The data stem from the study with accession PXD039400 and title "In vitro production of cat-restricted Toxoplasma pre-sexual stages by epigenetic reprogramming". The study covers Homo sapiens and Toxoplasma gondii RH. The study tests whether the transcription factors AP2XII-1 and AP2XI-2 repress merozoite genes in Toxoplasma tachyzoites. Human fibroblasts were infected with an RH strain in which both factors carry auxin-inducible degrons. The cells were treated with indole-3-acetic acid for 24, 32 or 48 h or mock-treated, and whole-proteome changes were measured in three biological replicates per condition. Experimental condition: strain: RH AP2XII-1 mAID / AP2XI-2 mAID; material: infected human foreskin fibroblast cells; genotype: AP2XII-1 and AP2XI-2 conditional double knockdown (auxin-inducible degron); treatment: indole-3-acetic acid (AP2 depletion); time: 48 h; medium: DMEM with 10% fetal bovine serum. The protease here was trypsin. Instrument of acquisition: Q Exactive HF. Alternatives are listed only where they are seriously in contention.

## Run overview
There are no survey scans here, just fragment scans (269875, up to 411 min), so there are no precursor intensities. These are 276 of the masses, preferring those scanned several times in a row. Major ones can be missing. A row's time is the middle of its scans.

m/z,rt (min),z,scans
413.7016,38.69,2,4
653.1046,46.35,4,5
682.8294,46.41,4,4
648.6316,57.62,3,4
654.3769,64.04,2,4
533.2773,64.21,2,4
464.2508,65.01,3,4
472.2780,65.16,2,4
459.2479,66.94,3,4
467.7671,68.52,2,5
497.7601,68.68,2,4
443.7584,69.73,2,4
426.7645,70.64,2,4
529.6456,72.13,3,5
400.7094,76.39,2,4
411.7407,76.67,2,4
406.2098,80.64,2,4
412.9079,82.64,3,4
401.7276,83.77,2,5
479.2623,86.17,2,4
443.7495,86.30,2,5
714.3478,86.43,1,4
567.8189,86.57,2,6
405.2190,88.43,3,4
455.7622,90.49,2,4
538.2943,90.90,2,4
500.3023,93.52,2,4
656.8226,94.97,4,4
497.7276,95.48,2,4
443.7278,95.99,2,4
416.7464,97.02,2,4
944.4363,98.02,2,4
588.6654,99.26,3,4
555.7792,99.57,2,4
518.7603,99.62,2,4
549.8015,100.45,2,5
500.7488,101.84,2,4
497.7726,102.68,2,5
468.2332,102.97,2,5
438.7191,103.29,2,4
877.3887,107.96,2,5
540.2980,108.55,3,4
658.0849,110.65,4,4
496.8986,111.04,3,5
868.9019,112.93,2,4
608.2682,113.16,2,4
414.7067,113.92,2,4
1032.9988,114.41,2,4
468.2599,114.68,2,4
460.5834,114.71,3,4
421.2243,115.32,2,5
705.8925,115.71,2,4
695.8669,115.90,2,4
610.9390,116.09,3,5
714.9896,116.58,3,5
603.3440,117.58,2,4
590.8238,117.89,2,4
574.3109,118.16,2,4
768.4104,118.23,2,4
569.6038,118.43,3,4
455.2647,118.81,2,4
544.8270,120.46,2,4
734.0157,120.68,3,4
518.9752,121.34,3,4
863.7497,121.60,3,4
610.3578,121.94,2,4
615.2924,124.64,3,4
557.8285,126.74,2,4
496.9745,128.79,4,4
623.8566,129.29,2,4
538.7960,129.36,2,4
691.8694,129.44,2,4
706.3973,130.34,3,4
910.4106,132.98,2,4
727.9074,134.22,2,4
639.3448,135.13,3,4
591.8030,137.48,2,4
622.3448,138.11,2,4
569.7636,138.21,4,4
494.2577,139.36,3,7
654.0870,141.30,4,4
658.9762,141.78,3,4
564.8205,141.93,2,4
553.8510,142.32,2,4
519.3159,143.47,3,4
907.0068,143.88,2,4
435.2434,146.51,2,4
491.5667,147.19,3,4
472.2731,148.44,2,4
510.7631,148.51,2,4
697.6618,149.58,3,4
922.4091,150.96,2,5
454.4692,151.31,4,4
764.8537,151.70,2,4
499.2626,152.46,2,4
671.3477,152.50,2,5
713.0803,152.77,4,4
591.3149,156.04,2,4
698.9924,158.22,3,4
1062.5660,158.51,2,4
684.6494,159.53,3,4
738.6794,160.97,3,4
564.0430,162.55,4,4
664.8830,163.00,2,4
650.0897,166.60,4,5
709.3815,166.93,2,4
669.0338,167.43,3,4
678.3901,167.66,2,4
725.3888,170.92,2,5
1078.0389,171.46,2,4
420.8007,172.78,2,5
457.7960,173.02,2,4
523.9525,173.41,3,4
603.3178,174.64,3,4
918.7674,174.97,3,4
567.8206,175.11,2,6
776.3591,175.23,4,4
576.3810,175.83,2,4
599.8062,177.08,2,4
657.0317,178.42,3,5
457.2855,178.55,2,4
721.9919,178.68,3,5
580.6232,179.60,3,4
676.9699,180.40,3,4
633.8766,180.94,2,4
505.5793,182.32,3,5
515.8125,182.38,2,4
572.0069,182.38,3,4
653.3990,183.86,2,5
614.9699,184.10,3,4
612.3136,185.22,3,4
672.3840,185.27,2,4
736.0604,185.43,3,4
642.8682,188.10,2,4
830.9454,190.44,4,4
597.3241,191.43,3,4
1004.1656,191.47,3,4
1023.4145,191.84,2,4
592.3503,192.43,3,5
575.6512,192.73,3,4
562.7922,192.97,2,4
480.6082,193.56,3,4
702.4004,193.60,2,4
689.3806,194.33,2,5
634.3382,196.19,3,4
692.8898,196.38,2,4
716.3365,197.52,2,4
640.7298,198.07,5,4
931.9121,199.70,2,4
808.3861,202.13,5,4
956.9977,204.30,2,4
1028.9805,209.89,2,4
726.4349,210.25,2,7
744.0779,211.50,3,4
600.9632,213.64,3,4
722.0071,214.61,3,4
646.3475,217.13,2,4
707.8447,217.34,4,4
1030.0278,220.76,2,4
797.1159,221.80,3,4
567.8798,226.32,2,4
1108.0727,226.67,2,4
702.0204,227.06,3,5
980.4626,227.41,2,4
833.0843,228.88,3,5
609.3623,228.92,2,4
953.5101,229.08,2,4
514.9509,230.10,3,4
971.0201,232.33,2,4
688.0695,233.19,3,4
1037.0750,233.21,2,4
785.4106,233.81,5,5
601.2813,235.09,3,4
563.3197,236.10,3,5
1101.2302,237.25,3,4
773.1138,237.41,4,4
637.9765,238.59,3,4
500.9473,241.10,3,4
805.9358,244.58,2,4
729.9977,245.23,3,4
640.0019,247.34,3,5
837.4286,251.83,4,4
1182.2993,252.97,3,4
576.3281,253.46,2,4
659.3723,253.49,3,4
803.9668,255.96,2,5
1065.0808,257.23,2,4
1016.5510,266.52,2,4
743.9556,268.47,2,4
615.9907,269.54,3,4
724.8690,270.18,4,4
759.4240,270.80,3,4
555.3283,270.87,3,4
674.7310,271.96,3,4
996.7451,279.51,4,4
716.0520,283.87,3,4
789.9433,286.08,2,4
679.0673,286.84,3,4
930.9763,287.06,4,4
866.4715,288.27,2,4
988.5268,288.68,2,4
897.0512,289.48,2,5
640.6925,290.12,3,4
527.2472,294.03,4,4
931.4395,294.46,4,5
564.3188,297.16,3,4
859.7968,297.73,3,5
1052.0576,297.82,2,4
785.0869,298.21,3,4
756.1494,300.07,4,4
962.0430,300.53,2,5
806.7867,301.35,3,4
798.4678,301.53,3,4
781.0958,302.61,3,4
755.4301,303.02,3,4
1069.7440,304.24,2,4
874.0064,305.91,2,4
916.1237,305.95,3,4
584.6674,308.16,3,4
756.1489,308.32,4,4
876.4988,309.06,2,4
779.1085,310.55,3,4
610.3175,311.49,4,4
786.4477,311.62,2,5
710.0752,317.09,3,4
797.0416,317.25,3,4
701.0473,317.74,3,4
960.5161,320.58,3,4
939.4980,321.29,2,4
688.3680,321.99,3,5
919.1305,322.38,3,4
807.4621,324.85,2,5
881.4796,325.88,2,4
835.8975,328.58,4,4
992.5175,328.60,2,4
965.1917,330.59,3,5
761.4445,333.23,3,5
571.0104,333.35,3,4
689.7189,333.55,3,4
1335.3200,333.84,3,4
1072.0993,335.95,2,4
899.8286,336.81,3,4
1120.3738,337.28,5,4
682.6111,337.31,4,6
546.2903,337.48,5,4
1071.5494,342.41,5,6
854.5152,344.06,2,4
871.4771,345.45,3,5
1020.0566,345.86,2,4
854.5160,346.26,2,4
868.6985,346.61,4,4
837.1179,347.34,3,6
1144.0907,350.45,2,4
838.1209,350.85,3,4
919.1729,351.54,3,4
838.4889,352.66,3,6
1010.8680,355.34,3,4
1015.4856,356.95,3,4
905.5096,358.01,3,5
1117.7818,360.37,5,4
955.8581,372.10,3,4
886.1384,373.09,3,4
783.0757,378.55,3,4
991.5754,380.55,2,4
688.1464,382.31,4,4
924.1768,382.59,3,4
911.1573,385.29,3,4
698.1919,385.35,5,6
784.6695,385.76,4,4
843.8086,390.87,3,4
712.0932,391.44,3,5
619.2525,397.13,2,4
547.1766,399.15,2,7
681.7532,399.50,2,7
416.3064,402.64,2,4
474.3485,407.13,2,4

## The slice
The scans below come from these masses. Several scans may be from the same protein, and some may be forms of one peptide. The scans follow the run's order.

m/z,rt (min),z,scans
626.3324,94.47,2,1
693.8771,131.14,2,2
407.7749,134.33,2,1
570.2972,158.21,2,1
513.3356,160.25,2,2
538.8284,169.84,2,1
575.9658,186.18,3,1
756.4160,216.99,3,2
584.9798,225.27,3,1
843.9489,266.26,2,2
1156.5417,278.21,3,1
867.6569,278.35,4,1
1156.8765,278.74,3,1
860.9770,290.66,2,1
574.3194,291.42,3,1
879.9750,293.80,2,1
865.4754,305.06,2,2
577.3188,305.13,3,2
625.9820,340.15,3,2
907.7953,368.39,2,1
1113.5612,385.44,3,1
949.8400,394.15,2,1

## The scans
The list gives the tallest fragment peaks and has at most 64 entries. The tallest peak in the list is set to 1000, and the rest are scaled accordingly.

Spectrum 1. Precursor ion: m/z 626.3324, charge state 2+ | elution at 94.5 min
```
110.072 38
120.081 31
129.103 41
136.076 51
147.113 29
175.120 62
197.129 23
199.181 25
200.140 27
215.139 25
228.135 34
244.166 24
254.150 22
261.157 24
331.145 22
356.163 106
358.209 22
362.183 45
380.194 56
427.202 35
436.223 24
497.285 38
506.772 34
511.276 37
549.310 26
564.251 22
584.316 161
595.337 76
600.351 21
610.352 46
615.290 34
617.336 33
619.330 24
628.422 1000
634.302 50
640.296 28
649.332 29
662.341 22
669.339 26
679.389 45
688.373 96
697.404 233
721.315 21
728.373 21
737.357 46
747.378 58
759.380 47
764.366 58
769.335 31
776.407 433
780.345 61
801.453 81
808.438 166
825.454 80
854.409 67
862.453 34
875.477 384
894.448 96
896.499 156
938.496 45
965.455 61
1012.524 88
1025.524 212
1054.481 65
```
Likeliest peptide: [-17.0265]-QIMAQLSGHGVK
Certainty: confident
Fragment annotation:
  110.072 imm(H)
  129.103 y1-H2O
  147.113 y1
  197.129 a2
  331.145 internal MAQ
  356.163 b3
  427.202 b4
  497.285 y5
  584.316 y6
  679.389 y7-H2O
  697.404 y7
  808.438 y8-NH3
  825.454 y8
  896.499 y9

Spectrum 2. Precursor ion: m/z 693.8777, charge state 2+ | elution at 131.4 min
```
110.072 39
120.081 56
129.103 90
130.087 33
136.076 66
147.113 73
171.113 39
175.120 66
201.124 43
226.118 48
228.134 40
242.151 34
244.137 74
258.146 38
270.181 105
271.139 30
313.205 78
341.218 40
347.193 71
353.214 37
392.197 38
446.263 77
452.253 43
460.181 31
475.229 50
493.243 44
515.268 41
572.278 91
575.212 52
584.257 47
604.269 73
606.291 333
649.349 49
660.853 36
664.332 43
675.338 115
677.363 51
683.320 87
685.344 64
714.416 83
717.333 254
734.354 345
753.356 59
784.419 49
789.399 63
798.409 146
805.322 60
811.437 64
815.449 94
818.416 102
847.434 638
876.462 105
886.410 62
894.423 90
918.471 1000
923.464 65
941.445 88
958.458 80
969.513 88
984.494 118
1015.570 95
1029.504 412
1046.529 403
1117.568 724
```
Likeliest peptide: LGVAQALQC[+57.0215]VAEK
Certainty: confident
Fragment annotation:
  129.103 y1-H2O
  130.087 y1-NH3
  147.113 y1
  171.113 b2
  228.134 internal GVA
  242.151 internal LQ
  258.146 y2-H2O
  270.181 b3
  271.139 internal AQA
  341.218 b4
  347.193 y3
  446.263 y4
  452.253 b5-NH3
  606.291 y5
  734.354 y6
  847.434 y7
  918.471 y8
  1029.504 y9-NH3
  1046.529 y9
  1117.568 y10

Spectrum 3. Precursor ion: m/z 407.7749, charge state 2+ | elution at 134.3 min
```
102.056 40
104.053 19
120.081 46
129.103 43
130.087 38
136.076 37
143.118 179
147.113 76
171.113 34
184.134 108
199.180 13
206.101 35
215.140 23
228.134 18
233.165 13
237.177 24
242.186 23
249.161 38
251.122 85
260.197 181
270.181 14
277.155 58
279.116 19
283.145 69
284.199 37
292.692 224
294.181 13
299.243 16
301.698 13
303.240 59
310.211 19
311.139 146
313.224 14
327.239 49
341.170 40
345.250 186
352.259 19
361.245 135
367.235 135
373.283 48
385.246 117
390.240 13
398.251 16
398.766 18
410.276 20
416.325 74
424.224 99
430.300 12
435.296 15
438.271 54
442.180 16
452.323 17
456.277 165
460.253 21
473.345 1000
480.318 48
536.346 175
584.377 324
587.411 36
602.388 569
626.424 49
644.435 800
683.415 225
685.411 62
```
Likeliest peptide: GLGILTLK
Certainty: fairly confident
Fragment annotation:
  129.103 y1-H2O
  130.087 y1-NH3
  143.118 a2
  147.113 y1
  171.113 b2
  228.134 b3
  242.186 y2-H2O
  260.197 y2
  284.199 internal LGI
  361.245 y3
  385.246 internal GILT
  398.766 precursor-H2O^2+
  587.411 y5
  626.424 y6-H2O
  644.435 y6

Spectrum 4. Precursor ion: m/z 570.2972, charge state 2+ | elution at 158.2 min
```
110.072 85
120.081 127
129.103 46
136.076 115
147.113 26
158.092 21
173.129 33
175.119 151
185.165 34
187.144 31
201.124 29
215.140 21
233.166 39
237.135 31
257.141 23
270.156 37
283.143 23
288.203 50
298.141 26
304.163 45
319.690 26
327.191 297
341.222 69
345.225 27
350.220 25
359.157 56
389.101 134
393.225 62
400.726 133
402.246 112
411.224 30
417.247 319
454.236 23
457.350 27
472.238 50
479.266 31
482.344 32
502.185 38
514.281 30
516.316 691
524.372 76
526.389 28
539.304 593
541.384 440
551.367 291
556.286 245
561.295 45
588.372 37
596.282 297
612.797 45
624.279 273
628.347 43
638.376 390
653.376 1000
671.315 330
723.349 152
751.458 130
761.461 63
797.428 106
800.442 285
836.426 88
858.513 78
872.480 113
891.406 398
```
Likeliest peptide: [-17.0265]-QDLFHVIER
Certainty: confident
Fragment annotation:
  110.072 imm(H)
  120.081 imm(F)
  158.092 y1-NH3
  175.119 y1
  237.135 internal HV
  304.163 y2
  327.191 y5^2+
  350.220 internal HVI
  400.726 y6^2+
  417.247 y3
  479.266 internal HVIE
  516.316 y4
  561.295 precursor-H2O^2+
  596.282 a5
  624.279 b5
  653.376 y5
  723.349 b6
  800.442 y6
  836.426 b7

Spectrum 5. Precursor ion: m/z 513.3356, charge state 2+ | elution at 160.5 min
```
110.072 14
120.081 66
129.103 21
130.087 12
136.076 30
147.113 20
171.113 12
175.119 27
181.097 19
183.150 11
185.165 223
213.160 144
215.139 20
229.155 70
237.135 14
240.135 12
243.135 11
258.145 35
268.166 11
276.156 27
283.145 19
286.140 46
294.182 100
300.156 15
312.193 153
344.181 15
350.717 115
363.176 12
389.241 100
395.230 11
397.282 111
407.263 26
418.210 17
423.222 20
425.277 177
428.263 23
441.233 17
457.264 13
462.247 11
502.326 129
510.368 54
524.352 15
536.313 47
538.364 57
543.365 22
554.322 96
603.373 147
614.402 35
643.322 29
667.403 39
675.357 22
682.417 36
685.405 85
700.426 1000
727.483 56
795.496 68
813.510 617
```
Likeliest peptide: LVLPTLIEK
Certainty: confident
Fragment annotation:
  129.103 y1-H2O
  130.087 y1-NH3
  147.113 y1
  185.165 a2
  213.160 b2
  215.139 internal TL
  243.135 internal IE
  258.145 y2-H2O
  276.156 y2
  294.182 internal LPT-H2O
  312.193 internal LPT
  350.717 y6^2+
  389.241 y3
  407.263 y7^2+
  425.277 internal LPTL
  457.264 internal TLIE
  502.326 y4
  554.322 internal PTLIE
  603.373 y5
  682.417 y6-H2O
  700.426 y6
  795.496 y7-H2O
  813.510 y7

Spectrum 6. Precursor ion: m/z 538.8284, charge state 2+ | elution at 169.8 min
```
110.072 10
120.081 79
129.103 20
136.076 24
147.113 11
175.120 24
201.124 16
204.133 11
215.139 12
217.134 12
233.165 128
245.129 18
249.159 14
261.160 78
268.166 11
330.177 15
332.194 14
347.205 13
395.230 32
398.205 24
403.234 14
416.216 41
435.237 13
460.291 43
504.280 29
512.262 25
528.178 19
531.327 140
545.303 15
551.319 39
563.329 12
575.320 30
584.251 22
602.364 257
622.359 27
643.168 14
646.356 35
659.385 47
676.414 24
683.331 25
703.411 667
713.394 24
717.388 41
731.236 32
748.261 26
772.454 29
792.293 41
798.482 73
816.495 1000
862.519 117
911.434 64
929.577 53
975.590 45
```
Likeliest peptide: FLLTAALTAR
Certainty: confident
Fragment annotation:
  120.081 imm(F)
  175.120 y1
  215.139 internal LT
  233.165 a2
  261.160 b2
  330.177 y3-NH3
  347.205 y3
  460.291 y4
  531.327 y5
  602.364 y6
  703.411 y7
  798.482 y8-H2O
  816.495 y8
  929.577 y9
Likely also present: VDALTEAAEAAATAAGGK, charge 3, m/z 539.61; its peaks: y1 147.113, y2 204.133, y4 332.194, y5 403.234, y6 504.280, y7 575.320, y8 646.356, y9 717.388

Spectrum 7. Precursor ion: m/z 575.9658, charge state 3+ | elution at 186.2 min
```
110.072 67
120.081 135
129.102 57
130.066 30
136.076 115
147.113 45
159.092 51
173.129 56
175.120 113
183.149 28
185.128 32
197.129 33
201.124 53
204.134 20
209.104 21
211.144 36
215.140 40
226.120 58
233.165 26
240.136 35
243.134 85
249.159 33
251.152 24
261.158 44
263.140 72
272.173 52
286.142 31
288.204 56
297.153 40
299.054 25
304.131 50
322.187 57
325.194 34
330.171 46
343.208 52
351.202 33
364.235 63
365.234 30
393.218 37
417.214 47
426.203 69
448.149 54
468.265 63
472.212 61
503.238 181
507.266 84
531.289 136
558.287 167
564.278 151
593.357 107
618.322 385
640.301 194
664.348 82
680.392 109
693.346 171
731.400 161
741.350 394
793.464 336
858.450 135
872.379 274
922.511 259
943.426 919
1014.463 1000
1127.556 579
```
Likeliest peptide: VGSIELLAAMTHC[+57.0215]APR
Certainty: confident
Fragment annotation:
  110.072 imm(H)
  129.102 a2
  173.129 internal SI-CO
  175.120 y1
  185.128 internal LA
  201.124 internal SI
  215.140 internal IE-CO
  226.120 b3-H2O
  243.134 internal IE
  272.173 y2
  304.131 internal AMT
  343.208 y3
  472.212 y8^2+
  503.238 y4
  564.278 y10^2+
  640.301 y5
  741.350 y6
  872.379 y7
  943.426 y8
  1014.463 y9
  1127.556 y10

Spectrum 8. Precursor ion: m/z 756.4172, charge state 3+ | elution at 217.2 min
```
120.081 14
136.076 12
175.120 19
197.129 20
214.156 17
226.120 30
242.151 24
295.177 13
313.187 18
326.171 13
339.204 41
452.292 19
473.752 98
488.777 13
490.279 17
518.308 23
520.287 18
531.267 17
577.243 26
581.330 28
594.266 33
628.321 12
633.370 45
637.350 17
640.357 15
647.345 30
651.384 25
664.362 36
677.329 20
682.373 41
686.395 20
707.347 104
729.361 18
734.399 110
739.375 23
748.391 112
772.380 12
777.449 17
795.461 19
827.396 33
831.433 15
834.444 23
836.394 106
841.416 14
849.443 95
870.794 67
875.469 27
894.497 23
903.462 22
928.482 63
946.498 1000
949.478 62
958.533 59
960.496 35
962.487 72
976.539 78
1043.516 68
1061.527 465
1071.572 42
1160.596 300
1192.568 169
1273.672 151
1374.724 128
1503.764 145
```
Likeliest peptide: QLAPQLIETLVDPTTENTKR
Certainty: confident
Fragment annotation:
  175.120 y1
  214.156 a2
  226.120 internal PQ
  242.151 b2
  295.177 b3-H2O
  313.187 b3
  339.204 internal PQL
  473.752 y8^2+
  518.308 y4
  520.287 b5-H2O
  531.267 y9^2+
  581.330 internal PQLIE
  633.370 b6-H2O
  637.350 y11^2+
  647.345 y5
  651.384 b6
  748.391 y6
  831.433 y7-H2O
  849.443 y7
  928.482 y8-H2O
  946.498 y8
  976.539 b9-H2O
  1043.516 y9-H2O
  1061.527 y9
  1160.596 y10
  1273.672 y11
  1374.724 y12
  1503.764 y13

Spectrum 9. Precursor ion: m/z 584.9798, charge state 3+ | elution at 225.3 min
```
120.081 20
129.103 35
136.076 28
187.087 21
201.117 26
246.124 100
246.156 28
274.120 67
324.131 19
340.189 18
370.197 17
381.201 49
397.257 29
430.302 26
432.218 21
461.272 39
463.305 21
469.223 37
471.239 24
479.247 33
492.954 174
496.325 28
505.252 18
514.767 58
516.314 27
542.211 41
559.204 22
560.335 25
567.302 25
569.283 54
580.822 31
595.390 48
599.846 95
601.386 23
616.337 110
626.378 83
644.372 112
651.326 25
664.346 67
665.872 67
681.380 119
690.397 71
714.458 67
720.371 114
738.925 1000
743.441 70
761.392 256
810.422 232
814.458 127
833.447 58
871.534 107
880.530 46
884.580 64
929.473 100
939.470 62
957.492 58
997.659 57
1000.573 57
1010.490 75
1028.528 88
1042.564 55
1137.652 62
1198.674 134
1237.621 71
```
Likeliest peptide: HLLVW[+31.9898]EEAVQEVLR
Certainty: fairly confident
Fragment annotation:
  463.305 b4
  516.314 y4
  644.372 y5
  681.380 b5
  743.441 y6
  810.422 b6
  939.470 b7
  1010.490 b8
  1237.621 b10

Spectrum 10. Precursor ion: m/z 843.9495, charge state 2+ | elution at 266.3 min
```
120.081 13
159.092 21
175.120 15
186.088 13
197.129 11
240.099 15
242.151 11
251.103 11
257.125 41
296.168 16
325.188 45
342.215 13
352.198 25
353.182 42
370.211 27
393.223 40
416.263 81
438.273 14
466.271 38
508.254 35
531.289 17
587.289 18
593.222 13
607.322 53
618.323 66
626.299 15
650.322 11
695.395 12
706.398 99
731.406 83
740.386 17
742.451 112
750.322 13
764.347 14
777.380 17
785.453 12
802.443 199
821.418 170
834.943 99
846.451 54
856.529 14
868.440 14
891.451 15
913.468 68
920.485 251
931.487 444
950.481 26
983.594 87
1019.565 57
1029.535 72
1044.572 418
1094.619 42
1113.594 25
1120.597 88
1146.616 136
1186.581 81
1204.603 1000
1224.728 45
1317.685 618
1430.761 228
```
Likeliest peptide: QGALLC[+57.0215]IEALSDALGR
Certainty: confident
Fragment annotation:
  175.120 y1
  186.088 b2
  240.099 b3-NH3
  242.151 internal GAL
  257.125 b3
  342.215 a4
  352.198 b4-H2O
  353.182 b4-NH3
  370.211 b4
  416.263 y4
  466.271 b5-NH3
  531.289 y5
  618.323 y6
  626.299 b6-NH3
  731.406 y7
  802.443 y8
  834.943 precursor-H2O^2+
  913.468 y9-H2O
  931.487 y9
  1044.572 y10
  1186.581 y11-H2O
  1204.603 y11
  1317.685 y12
  1430.761 y13

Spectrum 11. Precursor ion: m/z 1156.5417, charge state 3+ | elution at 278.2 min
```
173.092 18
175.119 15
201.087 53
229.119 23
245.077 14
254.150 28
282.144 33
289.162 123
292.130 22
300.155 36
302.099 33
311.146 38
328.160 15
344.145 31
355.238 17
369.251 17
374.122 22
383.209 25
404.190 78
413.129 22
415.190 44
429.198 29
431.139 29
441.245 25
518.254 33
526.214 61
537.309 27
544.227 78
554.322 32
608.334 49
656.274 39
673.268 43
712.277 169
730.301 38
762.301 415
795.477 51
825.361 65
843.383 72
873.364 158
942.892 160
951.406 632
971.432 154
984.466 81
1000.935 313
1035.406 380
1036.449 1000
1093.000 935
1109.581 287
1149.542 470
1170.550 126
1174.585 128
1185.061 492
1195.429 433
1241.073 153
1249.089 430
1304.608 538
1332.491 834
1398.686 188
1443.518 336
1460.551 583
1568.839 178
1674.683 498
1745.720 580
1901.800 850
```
Likeliest peptide: EAVEDEGLQQALLAVGVATIQHC[+57.0215]GTDNEDDGGR
Certainty: confident
Fragment annotation:
  173.092 a2
  175.119 y1
  201.087 b2
  229.119 internal VE
  245.077 internal ED
  282.144 b3-H2O
  289.162 y3
  300.155 b3
  302.099 internal DEG
  328.160 internal QQA
  344.145 internal VED
  369.251 internal ALLA
  374.122 internal EDE
  404.190 y4
  429.198 b4
  431.139 internal EDEG
  441.245 internal LQQA
  526.214 b5-H2O
  544.227 b5
  673.268 b6
  712.277 b7-H2O
  762.301 y7
  825.361 b8-H2O
  843.383 b8
  873.364 y16^2+
  942.892 y18-NH3^2+
  951.406 y18^2+
  971.432 b9
  1000.935 y19^2+
  1035.406 y10
  1036.449 y20^2+
  1093.000 y21^2+
  1149.542 y22^2+
  1185.061 y23^2+
  1195.429 y11
  1249.089 y24^2+
  1304.608 y25-NH3^2+
  1332.491 y12
  1443.518 y13-NH3
  1460.551 y13
  1674.683 y15
  1745.720 y16
  1901.800 y18

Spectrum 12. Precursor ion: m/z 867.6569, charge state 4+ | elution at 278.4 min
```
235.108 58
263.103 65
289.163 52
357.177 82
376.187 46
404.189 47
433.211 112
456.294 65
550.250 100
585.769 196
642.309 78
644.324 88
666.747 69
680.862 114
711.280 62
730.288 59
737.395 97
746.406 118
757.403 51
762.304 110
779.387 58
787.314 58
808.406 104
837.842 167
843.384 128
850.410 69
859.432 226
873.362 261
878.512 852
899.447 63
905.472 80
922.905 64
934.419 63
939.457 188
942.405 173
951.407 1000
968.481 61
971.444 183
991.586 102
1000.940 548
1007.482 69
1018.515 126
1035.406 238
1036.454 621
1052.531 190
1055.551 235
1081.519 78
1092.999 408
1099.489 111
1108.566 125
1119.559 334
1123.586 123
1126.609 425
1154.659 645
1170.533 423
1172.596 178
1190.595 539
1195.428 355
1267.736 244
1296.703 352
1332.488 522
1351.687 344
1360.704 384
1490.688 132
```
Same neutral mass as scan 11, in a different charge state and at about the same time. Shared peaks include that scan's y10, y11, y12, y16^2+, y18^2+, y19^2+, y20^2+ and y21^2+.
Likeliest peptide: EAVEDEGLQQALLAVGVATIQHC[+57.0215]GTDNEDDGGR
Certainty: confident
Fragment annotation:
  289.163 y3
  404.189 y4
  666.747 y12^2+
  730.288 b7
  762.304 y7
  787.314 y14^2+
  837.842 y15^2+
  843.384 b8
  873.362 y16^2+
  922.905 y17^2+
  942.405 y18-H2O^2+
  951.407 y18^2+
  971.444 b9
  1000.940 y19^2+
  1035.406 y10
  1036.454 y20^2+
  1092.999 y21^2+
  1099.489 b10
  1170.533 b11
  1195.428 y11
  1332.488 y12

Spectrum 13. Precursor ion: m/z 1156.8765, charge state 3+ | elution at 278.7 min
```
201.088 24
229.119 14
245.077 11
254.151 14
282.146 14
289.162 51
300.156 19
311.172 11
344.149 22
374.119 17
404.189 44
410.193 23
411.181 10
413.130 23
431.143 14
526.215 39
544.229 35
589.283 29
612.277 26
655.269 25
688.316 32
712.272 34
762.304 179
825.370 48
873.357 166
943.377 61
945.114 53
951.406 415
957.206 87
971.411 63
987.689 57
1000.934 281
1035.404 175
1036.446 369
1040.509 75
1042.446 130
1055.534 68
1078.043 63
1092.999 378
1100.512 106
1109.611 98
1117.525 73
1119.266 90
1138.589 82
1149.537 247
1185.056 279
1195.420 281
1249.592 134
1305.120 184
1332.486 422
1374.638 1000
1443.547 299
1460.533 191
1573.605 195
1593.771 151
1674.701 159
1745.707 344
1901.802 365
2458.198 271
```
Likeliest peptide: EAVEDEGLQQALLAVGVATIQHC[+57.0215]GTDNEDDGGR via the M+1 peak
Certainty: fairly confident
Could also be: EAVEDEGLQQ[+0.9840]ALLAVGVATIQHC[+57.0215]GTDNEDDGGR (doubtful)
The 1 Da shift has two readings: isotope or deamidation.
Fragment annotation under the best match:
  201.088 b2
  229.119 internal VE
  245.077 internal ED
  282.146 b3-H2O
  289.162 y3
  300.156 b3
  374.119 internal EDE
  404.189 y4
  411.181 b4-H2O
  431.143 internal EDEG
  526.215 b5-H2O
  544.229 b5
  655.269 b6-H2O
  712.272 b7-H2O
  762.304 y7
  825.370 b8-H2O
  873.357 y16^2+
  951.406 y18^2+
  1000.934 y19^2+
  1035.404 y10
  1036.446 y20^2+
  1092.999 y21^2+
  1149.537 y22^2+
  1185.056 y23^2+
  1195.420 y11
  1332.486 y12
  1443.547 y13-NH3
  1460.533 y13
  1573.605 y14
  1674.701 y15
  1745.707 y16
  1901.802 y18

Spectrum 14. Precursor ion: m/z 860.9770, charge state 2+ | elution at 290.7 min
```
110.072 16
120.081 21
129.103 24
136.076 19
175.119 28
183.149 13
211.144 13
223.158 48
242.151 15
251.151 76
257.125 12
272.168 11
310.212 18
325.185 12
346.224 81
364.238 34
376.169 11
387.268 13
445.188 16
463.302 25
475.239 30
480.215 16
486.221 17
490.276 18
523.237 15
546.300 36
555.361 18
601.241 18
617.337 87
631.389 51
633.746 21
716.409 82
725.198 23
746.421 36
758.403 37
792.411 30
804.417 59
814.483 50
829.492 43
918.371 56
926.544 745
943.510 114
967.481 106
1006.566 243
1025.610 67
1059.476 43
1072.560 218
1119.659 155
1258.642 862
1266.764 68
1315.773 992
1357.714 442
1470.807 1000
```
Likeliest peptide: HLLVWEEAVQEVLR
Certainty: confident
Fragment annotation:
  110.072 imm(H)
  175.119 y1
  223.158 a2
  251.151 b2
  346.224 b3-H2O
  364.238 b3
  387.268 y3
  463.302 b4
  814.483 y7
  943.510 y8
  1072.560 y9
  1258.642 y10
  1357.714 y11
  1470.807 y12

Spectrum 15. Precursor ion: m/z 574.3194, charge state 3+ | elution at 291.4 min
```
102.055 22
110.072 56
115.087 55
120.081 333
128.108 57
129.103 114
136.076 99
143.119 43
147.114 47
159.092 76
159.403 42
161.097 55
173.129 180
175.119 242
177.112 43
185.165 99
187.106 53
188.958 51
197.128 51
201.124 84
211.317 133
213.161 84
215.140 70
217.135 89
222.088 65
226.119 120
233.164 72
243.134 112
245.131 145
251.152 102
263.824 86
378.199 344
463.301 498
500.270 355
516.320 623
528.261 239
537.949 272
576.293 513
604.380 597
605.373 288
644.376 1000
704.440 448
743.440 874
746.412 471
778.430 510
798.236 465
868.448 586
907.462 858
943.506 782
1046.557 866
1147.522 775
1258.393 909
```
Same neutral mass as scan 14, in a different charge state. Recurring here: scan 14's b2, b4, y1 and y8.
Likeliest peptide: HLLVWEEAVQEVLR
Certainty: confident
Fragment annotation:
  102.055 imm(E)
  110.072 imm(H)
  159.092 imm(W)
  175.119 y1
  251.152 b2
  463.301 b4
  516.320 y4
  644.376 y5
  743.440 y6
  778.430 b6
  907.462 b7
  943.506 y8

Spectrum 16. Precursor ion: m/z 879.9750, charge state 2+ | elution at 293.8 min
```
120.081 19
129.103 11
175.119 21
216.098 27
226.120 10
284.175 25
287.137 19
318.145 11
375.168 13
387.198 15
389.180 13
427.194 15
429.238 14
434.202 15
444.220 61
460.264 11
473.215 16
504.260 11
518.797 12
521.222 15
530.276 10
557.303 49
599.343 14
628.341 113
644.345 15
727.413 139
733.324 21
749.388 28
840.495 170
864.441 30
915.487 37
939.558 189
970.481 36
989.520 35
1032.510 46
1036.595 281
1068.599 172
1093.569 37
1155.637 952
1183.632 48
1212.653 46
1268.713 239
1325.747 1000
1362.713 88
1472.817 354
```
Likeliest peptide: SGAAFGLSEVLVALGPDR
Certainty: confident
Fragment annotation:
  120.081 imm(F)
  175.119 y1
  216.098 b3
  287.137 b4
  387.198 y3
  427.194 y4-NH3
  434.202 b5
  444.220 y4
  473.215 b6-H2O
  557.303 y5
  628.341 y6
  727.413 y7
  840.495 y8
  939.558 y9
  1068.599 y10
  1155.637 y11
  1268.713 y12
  1325.747 y13
  1472.817 y14

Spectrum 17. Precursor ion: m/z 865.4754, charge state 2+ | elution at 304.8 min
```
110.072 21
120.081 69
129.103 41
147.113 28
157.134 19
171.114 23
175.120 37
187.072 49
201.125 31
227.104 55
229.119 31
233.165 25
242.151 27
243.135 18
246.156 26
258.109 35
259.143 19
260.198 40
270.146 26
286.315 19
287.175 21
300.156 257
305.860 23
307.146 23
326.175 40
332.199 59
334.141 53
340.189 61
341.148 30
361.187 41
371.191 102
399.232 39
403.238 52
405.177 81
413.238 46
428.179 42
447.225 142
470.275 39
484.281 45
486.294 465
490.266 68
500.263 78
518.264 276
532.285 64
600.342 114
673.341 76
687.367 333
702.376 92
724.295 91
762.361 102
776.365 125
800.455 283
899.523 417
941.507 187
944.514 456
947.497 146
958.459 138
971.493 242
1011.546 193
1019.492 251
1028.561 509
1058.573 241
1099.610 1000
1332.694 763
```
Likeliest peptide: DALFAIAEVISNPEIK
Certainty: confident
Fragment annotation:
  120.081 imm(F)
  129.103 y1-H2O
  147.113 y1
  187.072 b2
  201.125 internal IS
  227.104 internal PE
  229.119 internal EV
  243.135 internal EI
  260.198 y2
  300.156 b3
  332.199 internal ALF
  340.189 internal PEI
  341.148 internal NPE
  403.238 internal ALFA
  413.238 internal IAEV
  428.179 internal SNPE
  447.225 b4
  486.294 y4
  490.266 a5
  518.264 b5
  600.342 y5
  687.367 y6
  702.376 b7
  800.455 y7
  899.523 y8
  1011.546 y9-NH3
  1028.561 y9
  1099.610 y10

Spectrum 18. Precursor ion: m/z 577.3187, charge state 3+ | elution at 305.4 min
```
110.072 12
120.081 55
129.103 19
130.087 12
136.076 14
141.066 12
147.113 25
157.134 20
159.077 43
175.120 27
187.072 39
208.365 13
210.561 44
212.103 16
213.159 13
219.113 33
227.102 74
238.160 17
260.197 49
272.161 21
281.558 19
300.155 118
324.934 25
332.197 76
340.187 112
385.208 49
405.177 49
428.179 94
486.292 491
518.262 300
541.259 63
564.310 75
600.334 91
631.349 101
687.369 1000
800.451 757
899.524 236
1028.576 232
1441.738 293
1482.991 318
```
The same neutral mass as scan 17, in a different charge state. Recurring here: that scan's y1, y2, y4, y5, y6, y7, y8 and y9.
Likeliest peptide: DALFAIAEVISNPEIK
Certainty: confident
Fragment annotation:
  120.081 imm(F)
  129.103 y1-H2O
  130.087 y1-NH3
  147.113 y1
  159.077 a2
  187.072 b2
  212.103 internal NP
  213.159 internal VI
  219.113 internal FA
  227.102 internal PE
  260.197 y2
  272.161 a3
  300.155 b3
  332.197 internal ALF
  340.187 internal PEI
  385.208 internal AIAE
  428.179 internal SNPE
  486.292 y4
  518.262 b5
  600.334 y5
  631.349 b6
  687.369 y6
  800.451 y7
  899.524 y8
  1028.576 y9

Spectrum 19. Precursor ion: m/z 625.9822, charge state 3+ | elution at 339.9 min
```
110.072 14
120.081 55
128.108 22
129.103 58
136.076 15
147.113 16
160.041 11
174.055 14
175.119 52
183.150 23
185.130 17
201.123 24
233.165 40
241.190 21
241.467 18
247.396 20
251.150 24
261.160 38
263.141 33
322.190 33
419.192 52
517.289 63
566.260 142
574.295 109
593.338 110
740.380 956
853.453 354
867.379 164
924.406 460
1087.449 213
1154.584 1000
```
Likeliest peptide: GVGEEHLSDVLSW[+31.9898]LFR
Certainty: tentative
Fragment annotation:
  110.072 imm(H)
  120.081 imm(F)
  129.103 a2
  175.119 y1
  201.123 internal LS
  233.165 internal LF-CO
  251.150 internal HL
  261.160 internal LF
  322.190 y2
  419.192 internal LSW[+31.9898]
  566.260 internal SW[+31.9898]LF
  740.380 y5
  853.453 y6
  924.406 b9
  1154.584 y9

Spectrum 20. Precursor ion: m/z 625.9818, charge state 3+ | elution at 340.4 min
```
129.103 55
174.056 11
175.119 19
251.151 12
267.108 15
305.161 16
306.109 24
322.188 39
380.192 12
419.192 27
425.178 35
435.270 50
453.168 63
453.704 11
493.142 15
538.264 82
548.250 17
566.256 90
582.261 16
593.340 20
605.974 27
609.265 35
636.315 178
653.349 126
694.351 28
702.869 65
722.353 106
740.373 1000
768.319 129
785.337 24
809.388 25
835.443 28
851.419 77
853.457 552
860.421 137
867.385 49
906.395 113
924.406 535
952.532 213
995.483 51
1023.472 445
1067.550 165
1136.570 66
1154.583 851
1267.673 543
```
Likeliest peptide: GVGEEHLSDVLSW[+31.9898]LFR
Certainty: fairly confident
Fragment annotation:
  129.103 a2
  175.119 y1
  251.151 internal HL
  267.108 internal EH
  305.161 y2-NH3
  306.109 internal SW[+31.9898]
  322.188 y2
  380.192 internal EHL
  419.192 internal LSW[+31.9898]
  435.270 y3
  453.704 b9-H2O^2+
  609.265 b6
  636.315 y4-NH3
  653.349 y4
  694.351 y11-NH3^2+
  702.869 y11^2+
  722.353 b7
  740.373 y5
  809.388 b8
  835.443 y6-H2O
  851.419 b15^2+
  853.457 y6
  860.421 y14^2+
  906.395 b9-H2O
  924.406 b9
  952.532 y7
  995.483 a10
  1023.472 b10
  1067.550 y8
  1136.570 b11
  1154.583 y9
  1267.673 y10

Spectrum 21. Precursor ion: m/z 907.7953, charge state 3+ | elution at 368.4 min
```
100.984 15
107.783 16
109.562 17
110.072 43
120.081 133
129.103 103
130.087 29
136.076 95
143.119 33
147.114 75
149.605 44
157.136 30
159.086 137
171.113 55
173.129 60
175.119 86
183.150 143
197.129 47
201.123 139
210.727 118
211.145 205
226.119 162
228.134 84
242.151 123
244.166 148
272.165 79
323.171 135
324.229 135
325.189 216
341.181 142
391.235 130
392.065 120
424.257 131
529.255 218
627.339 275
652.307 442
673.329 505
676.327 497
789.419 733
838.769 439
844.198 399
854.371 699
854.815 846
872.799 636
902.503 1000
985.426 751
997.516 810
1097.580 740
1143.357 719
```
Likeliest peptide: QLASC[+57.0215]LPQVVPLLSEVMSDTC[+57.0215]FPK via the M+2 peak
Certainty: fairly confident
Fragment annotation:
  120.081 imm(F)
  129.103 y1-H2O
  130.087 y1-NH3
  147.114 y1
  242.151 b2
  244.166 y2
  324.229 internal PLL
  325.189 internal PQV
  391.235 y3
  424.257 internal PQVV
  652.307 y5
  673.329 b6
  854.371 y7
  985.426 y8
  997.516 b9

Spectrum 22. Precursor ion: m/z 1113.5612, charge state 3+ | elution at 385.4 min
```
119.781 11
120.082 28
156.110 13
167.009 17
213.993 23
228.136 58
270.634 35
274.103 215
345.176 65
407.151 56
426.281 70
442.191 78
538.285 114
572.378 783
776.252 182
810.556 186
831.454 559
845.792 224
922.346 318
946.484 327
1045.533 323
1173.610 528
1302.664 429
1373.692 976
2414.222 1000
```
Likeliest peptide: TGDVQSVLNVAC[+57.0215]SVFFGAIAENLDGSDPTVKK
Certainty: tentative
Fragment annotation:
  120.082 imm(F)
  228.136 internal VQ
  274.103 b3
  572.378 y5
  831.454 y8
  946.484 y9
  1173.610 y11
  1302.664 y12
  1373.692 y13

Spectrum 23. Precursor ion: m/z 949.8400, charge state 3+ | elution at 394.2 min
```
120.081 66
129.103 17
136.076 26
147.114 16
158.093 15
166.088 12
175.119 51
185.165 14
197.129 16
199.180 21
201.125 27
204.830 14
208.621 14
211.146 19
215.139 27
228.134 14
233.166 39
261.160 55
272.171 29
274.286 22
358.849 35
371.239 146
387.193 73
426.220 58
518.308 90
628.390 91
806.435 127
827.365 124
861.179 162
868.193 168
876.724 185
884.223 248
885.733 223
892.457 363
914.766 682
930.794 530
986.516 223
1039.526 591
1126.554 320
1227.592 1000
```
Likeliest peptide: LFEPYTLNTLSLLLTSFSDTAFPVR via the M+2 peak
Certainty: tentative
Could also be: LFEPYTLN[+0.9840]TLSLLLTSFSDTAFPVR via the M+1 peak (tentative)
The 1 Da shift has two readings: isotope or deamidation.
Fragment annotation under the best match:
  120.081 imm(F)
  136.076 imm(Y)
  158.093 y1-NH3
  175.119 y1
  197.129 internal PV
  201.125 internal LS
  215.139 internal TL
  228.134 internal LN
  233.166 a2
  261.160 b2
  371.239 y3
  518.308 y4
  892.457 y8
  1039.526 y9
  1126.554 y10
  1227.592 y11

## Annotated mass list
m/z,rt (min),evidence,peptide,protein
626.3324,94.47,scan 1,[-17.0265]-QIMAQLSGHGVK,Putative GCN1 (A0A7J6K2U3)
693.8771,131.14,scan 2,LGVAQALQC[+57.0215]VAEK,Putative GCN1 (A0A7J6K2U3)
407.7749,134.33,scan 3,GLGILTLK,Putative GCN1 (A0A7J6K2U3)
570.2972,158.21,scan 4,[-17.0265]-QDLFHVIER,Putative GCN1 (A0A7J6K2U3)
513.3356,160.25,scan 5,LVLPTLIEK,Putative GCN1 (A0A7J6K2U3)
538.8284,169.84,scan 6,FLLTAALTAR,Putative GCN1 (A0A7J6K2U3)
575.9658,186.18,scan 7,VGSIELLAAMTHC[+57.0215]APR,Putative GCN1 (A0A7J6K2U3)
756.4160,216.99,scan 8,QLAPQLIETLVDPTTENTKR,Putative GCN1 (A0A7J6K2U3)
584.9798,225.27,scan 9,HLLVW[+31.9898]EEAVQEVLR,Putative GCN1 (A0A7J6K2U3)
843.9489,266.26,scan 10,QGALLC[+57.0215]IEALSDALGR,Putative GCN1 (A0A7J6K2U3)
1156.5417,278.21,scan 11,EAVEDEGLQQALLAVGVATIQHC[+57.0215]GTDNEDDGGR,Putative GCN1 (A0A7J6K2U3)
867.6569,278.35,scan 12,EAVEDEGLQQALLAVGVATIQHC[+57.0215]GTDNEDDGGR,Putative GCN1 (A0A7J6K2U3)
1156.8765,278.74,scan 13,EAVEDEGLQQALLAVGVATIQHC[+57.0215]GTDNEDDGGR via the M+1 peak,Putative GCN1 (A0A7J6K2U3)
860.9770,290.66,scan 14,HLLVWEEAVQEVLR,Putative GCN1 (A0A7J6K2U3)
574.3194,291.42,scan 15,HLLVWEEAVQEVLR,Putative GCN1 (A0A7J6K2U3)
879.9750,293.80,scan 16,SGAAFGLSEVLVALGPDR,Putative GCN1 (A0A7J6K2U3)
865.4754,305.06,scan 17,DALFAIAEVISNPEIK,Putative GCN1 (A0A7J6K2U3)
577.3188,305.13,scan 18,DALFAIAEVISNPEIK,Putative GCN1 (A0A7J6K2U3)
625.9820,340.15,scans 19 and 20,GVGEEHLSDVLSW[+31.9898]LFR,Putative GCN1 (A0A7J6K2U3)
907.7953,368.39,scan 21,QLASC[+57.0215]LPQVVPLLSEVMSDTC[+57.0215]FPK via the M+2 peak,Putative GCN1 (A0A7J6K2U3)
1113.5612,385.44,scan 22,TGDVQSVLNVAC[+57.0215]SVFFGAIAENLDGSDPTVKK (uncertain),"Putative GCN1 (A0A7J6K2U3), if the peptide is right"
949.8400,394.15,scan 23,LFEPYTLNTLSLLLTSFSDTAFPVR via the M+2 peak (uncertain),Putative GCN1 (A0A7J6K2U3)

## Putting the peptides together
- Scans 1, 2, 3, 4, 5, 6, 7, 8, 9, 10, 11, 12, 13, 14, 15, 16, 17, 18, 20, 21 and 23: 16 peptides of Putative GCN1 (TGRH88_075740, A0A7J6K2U3, Toxoplasma gondii). These scans cover residues 1742-1811, 1815-1823, 1966-1973, 1994-2034, 2043-2063, 2073-2112, 2119-2154, 2248-2263 and 2275-2292 of its 3416 residues. Scans 19 and 22 may belong here too.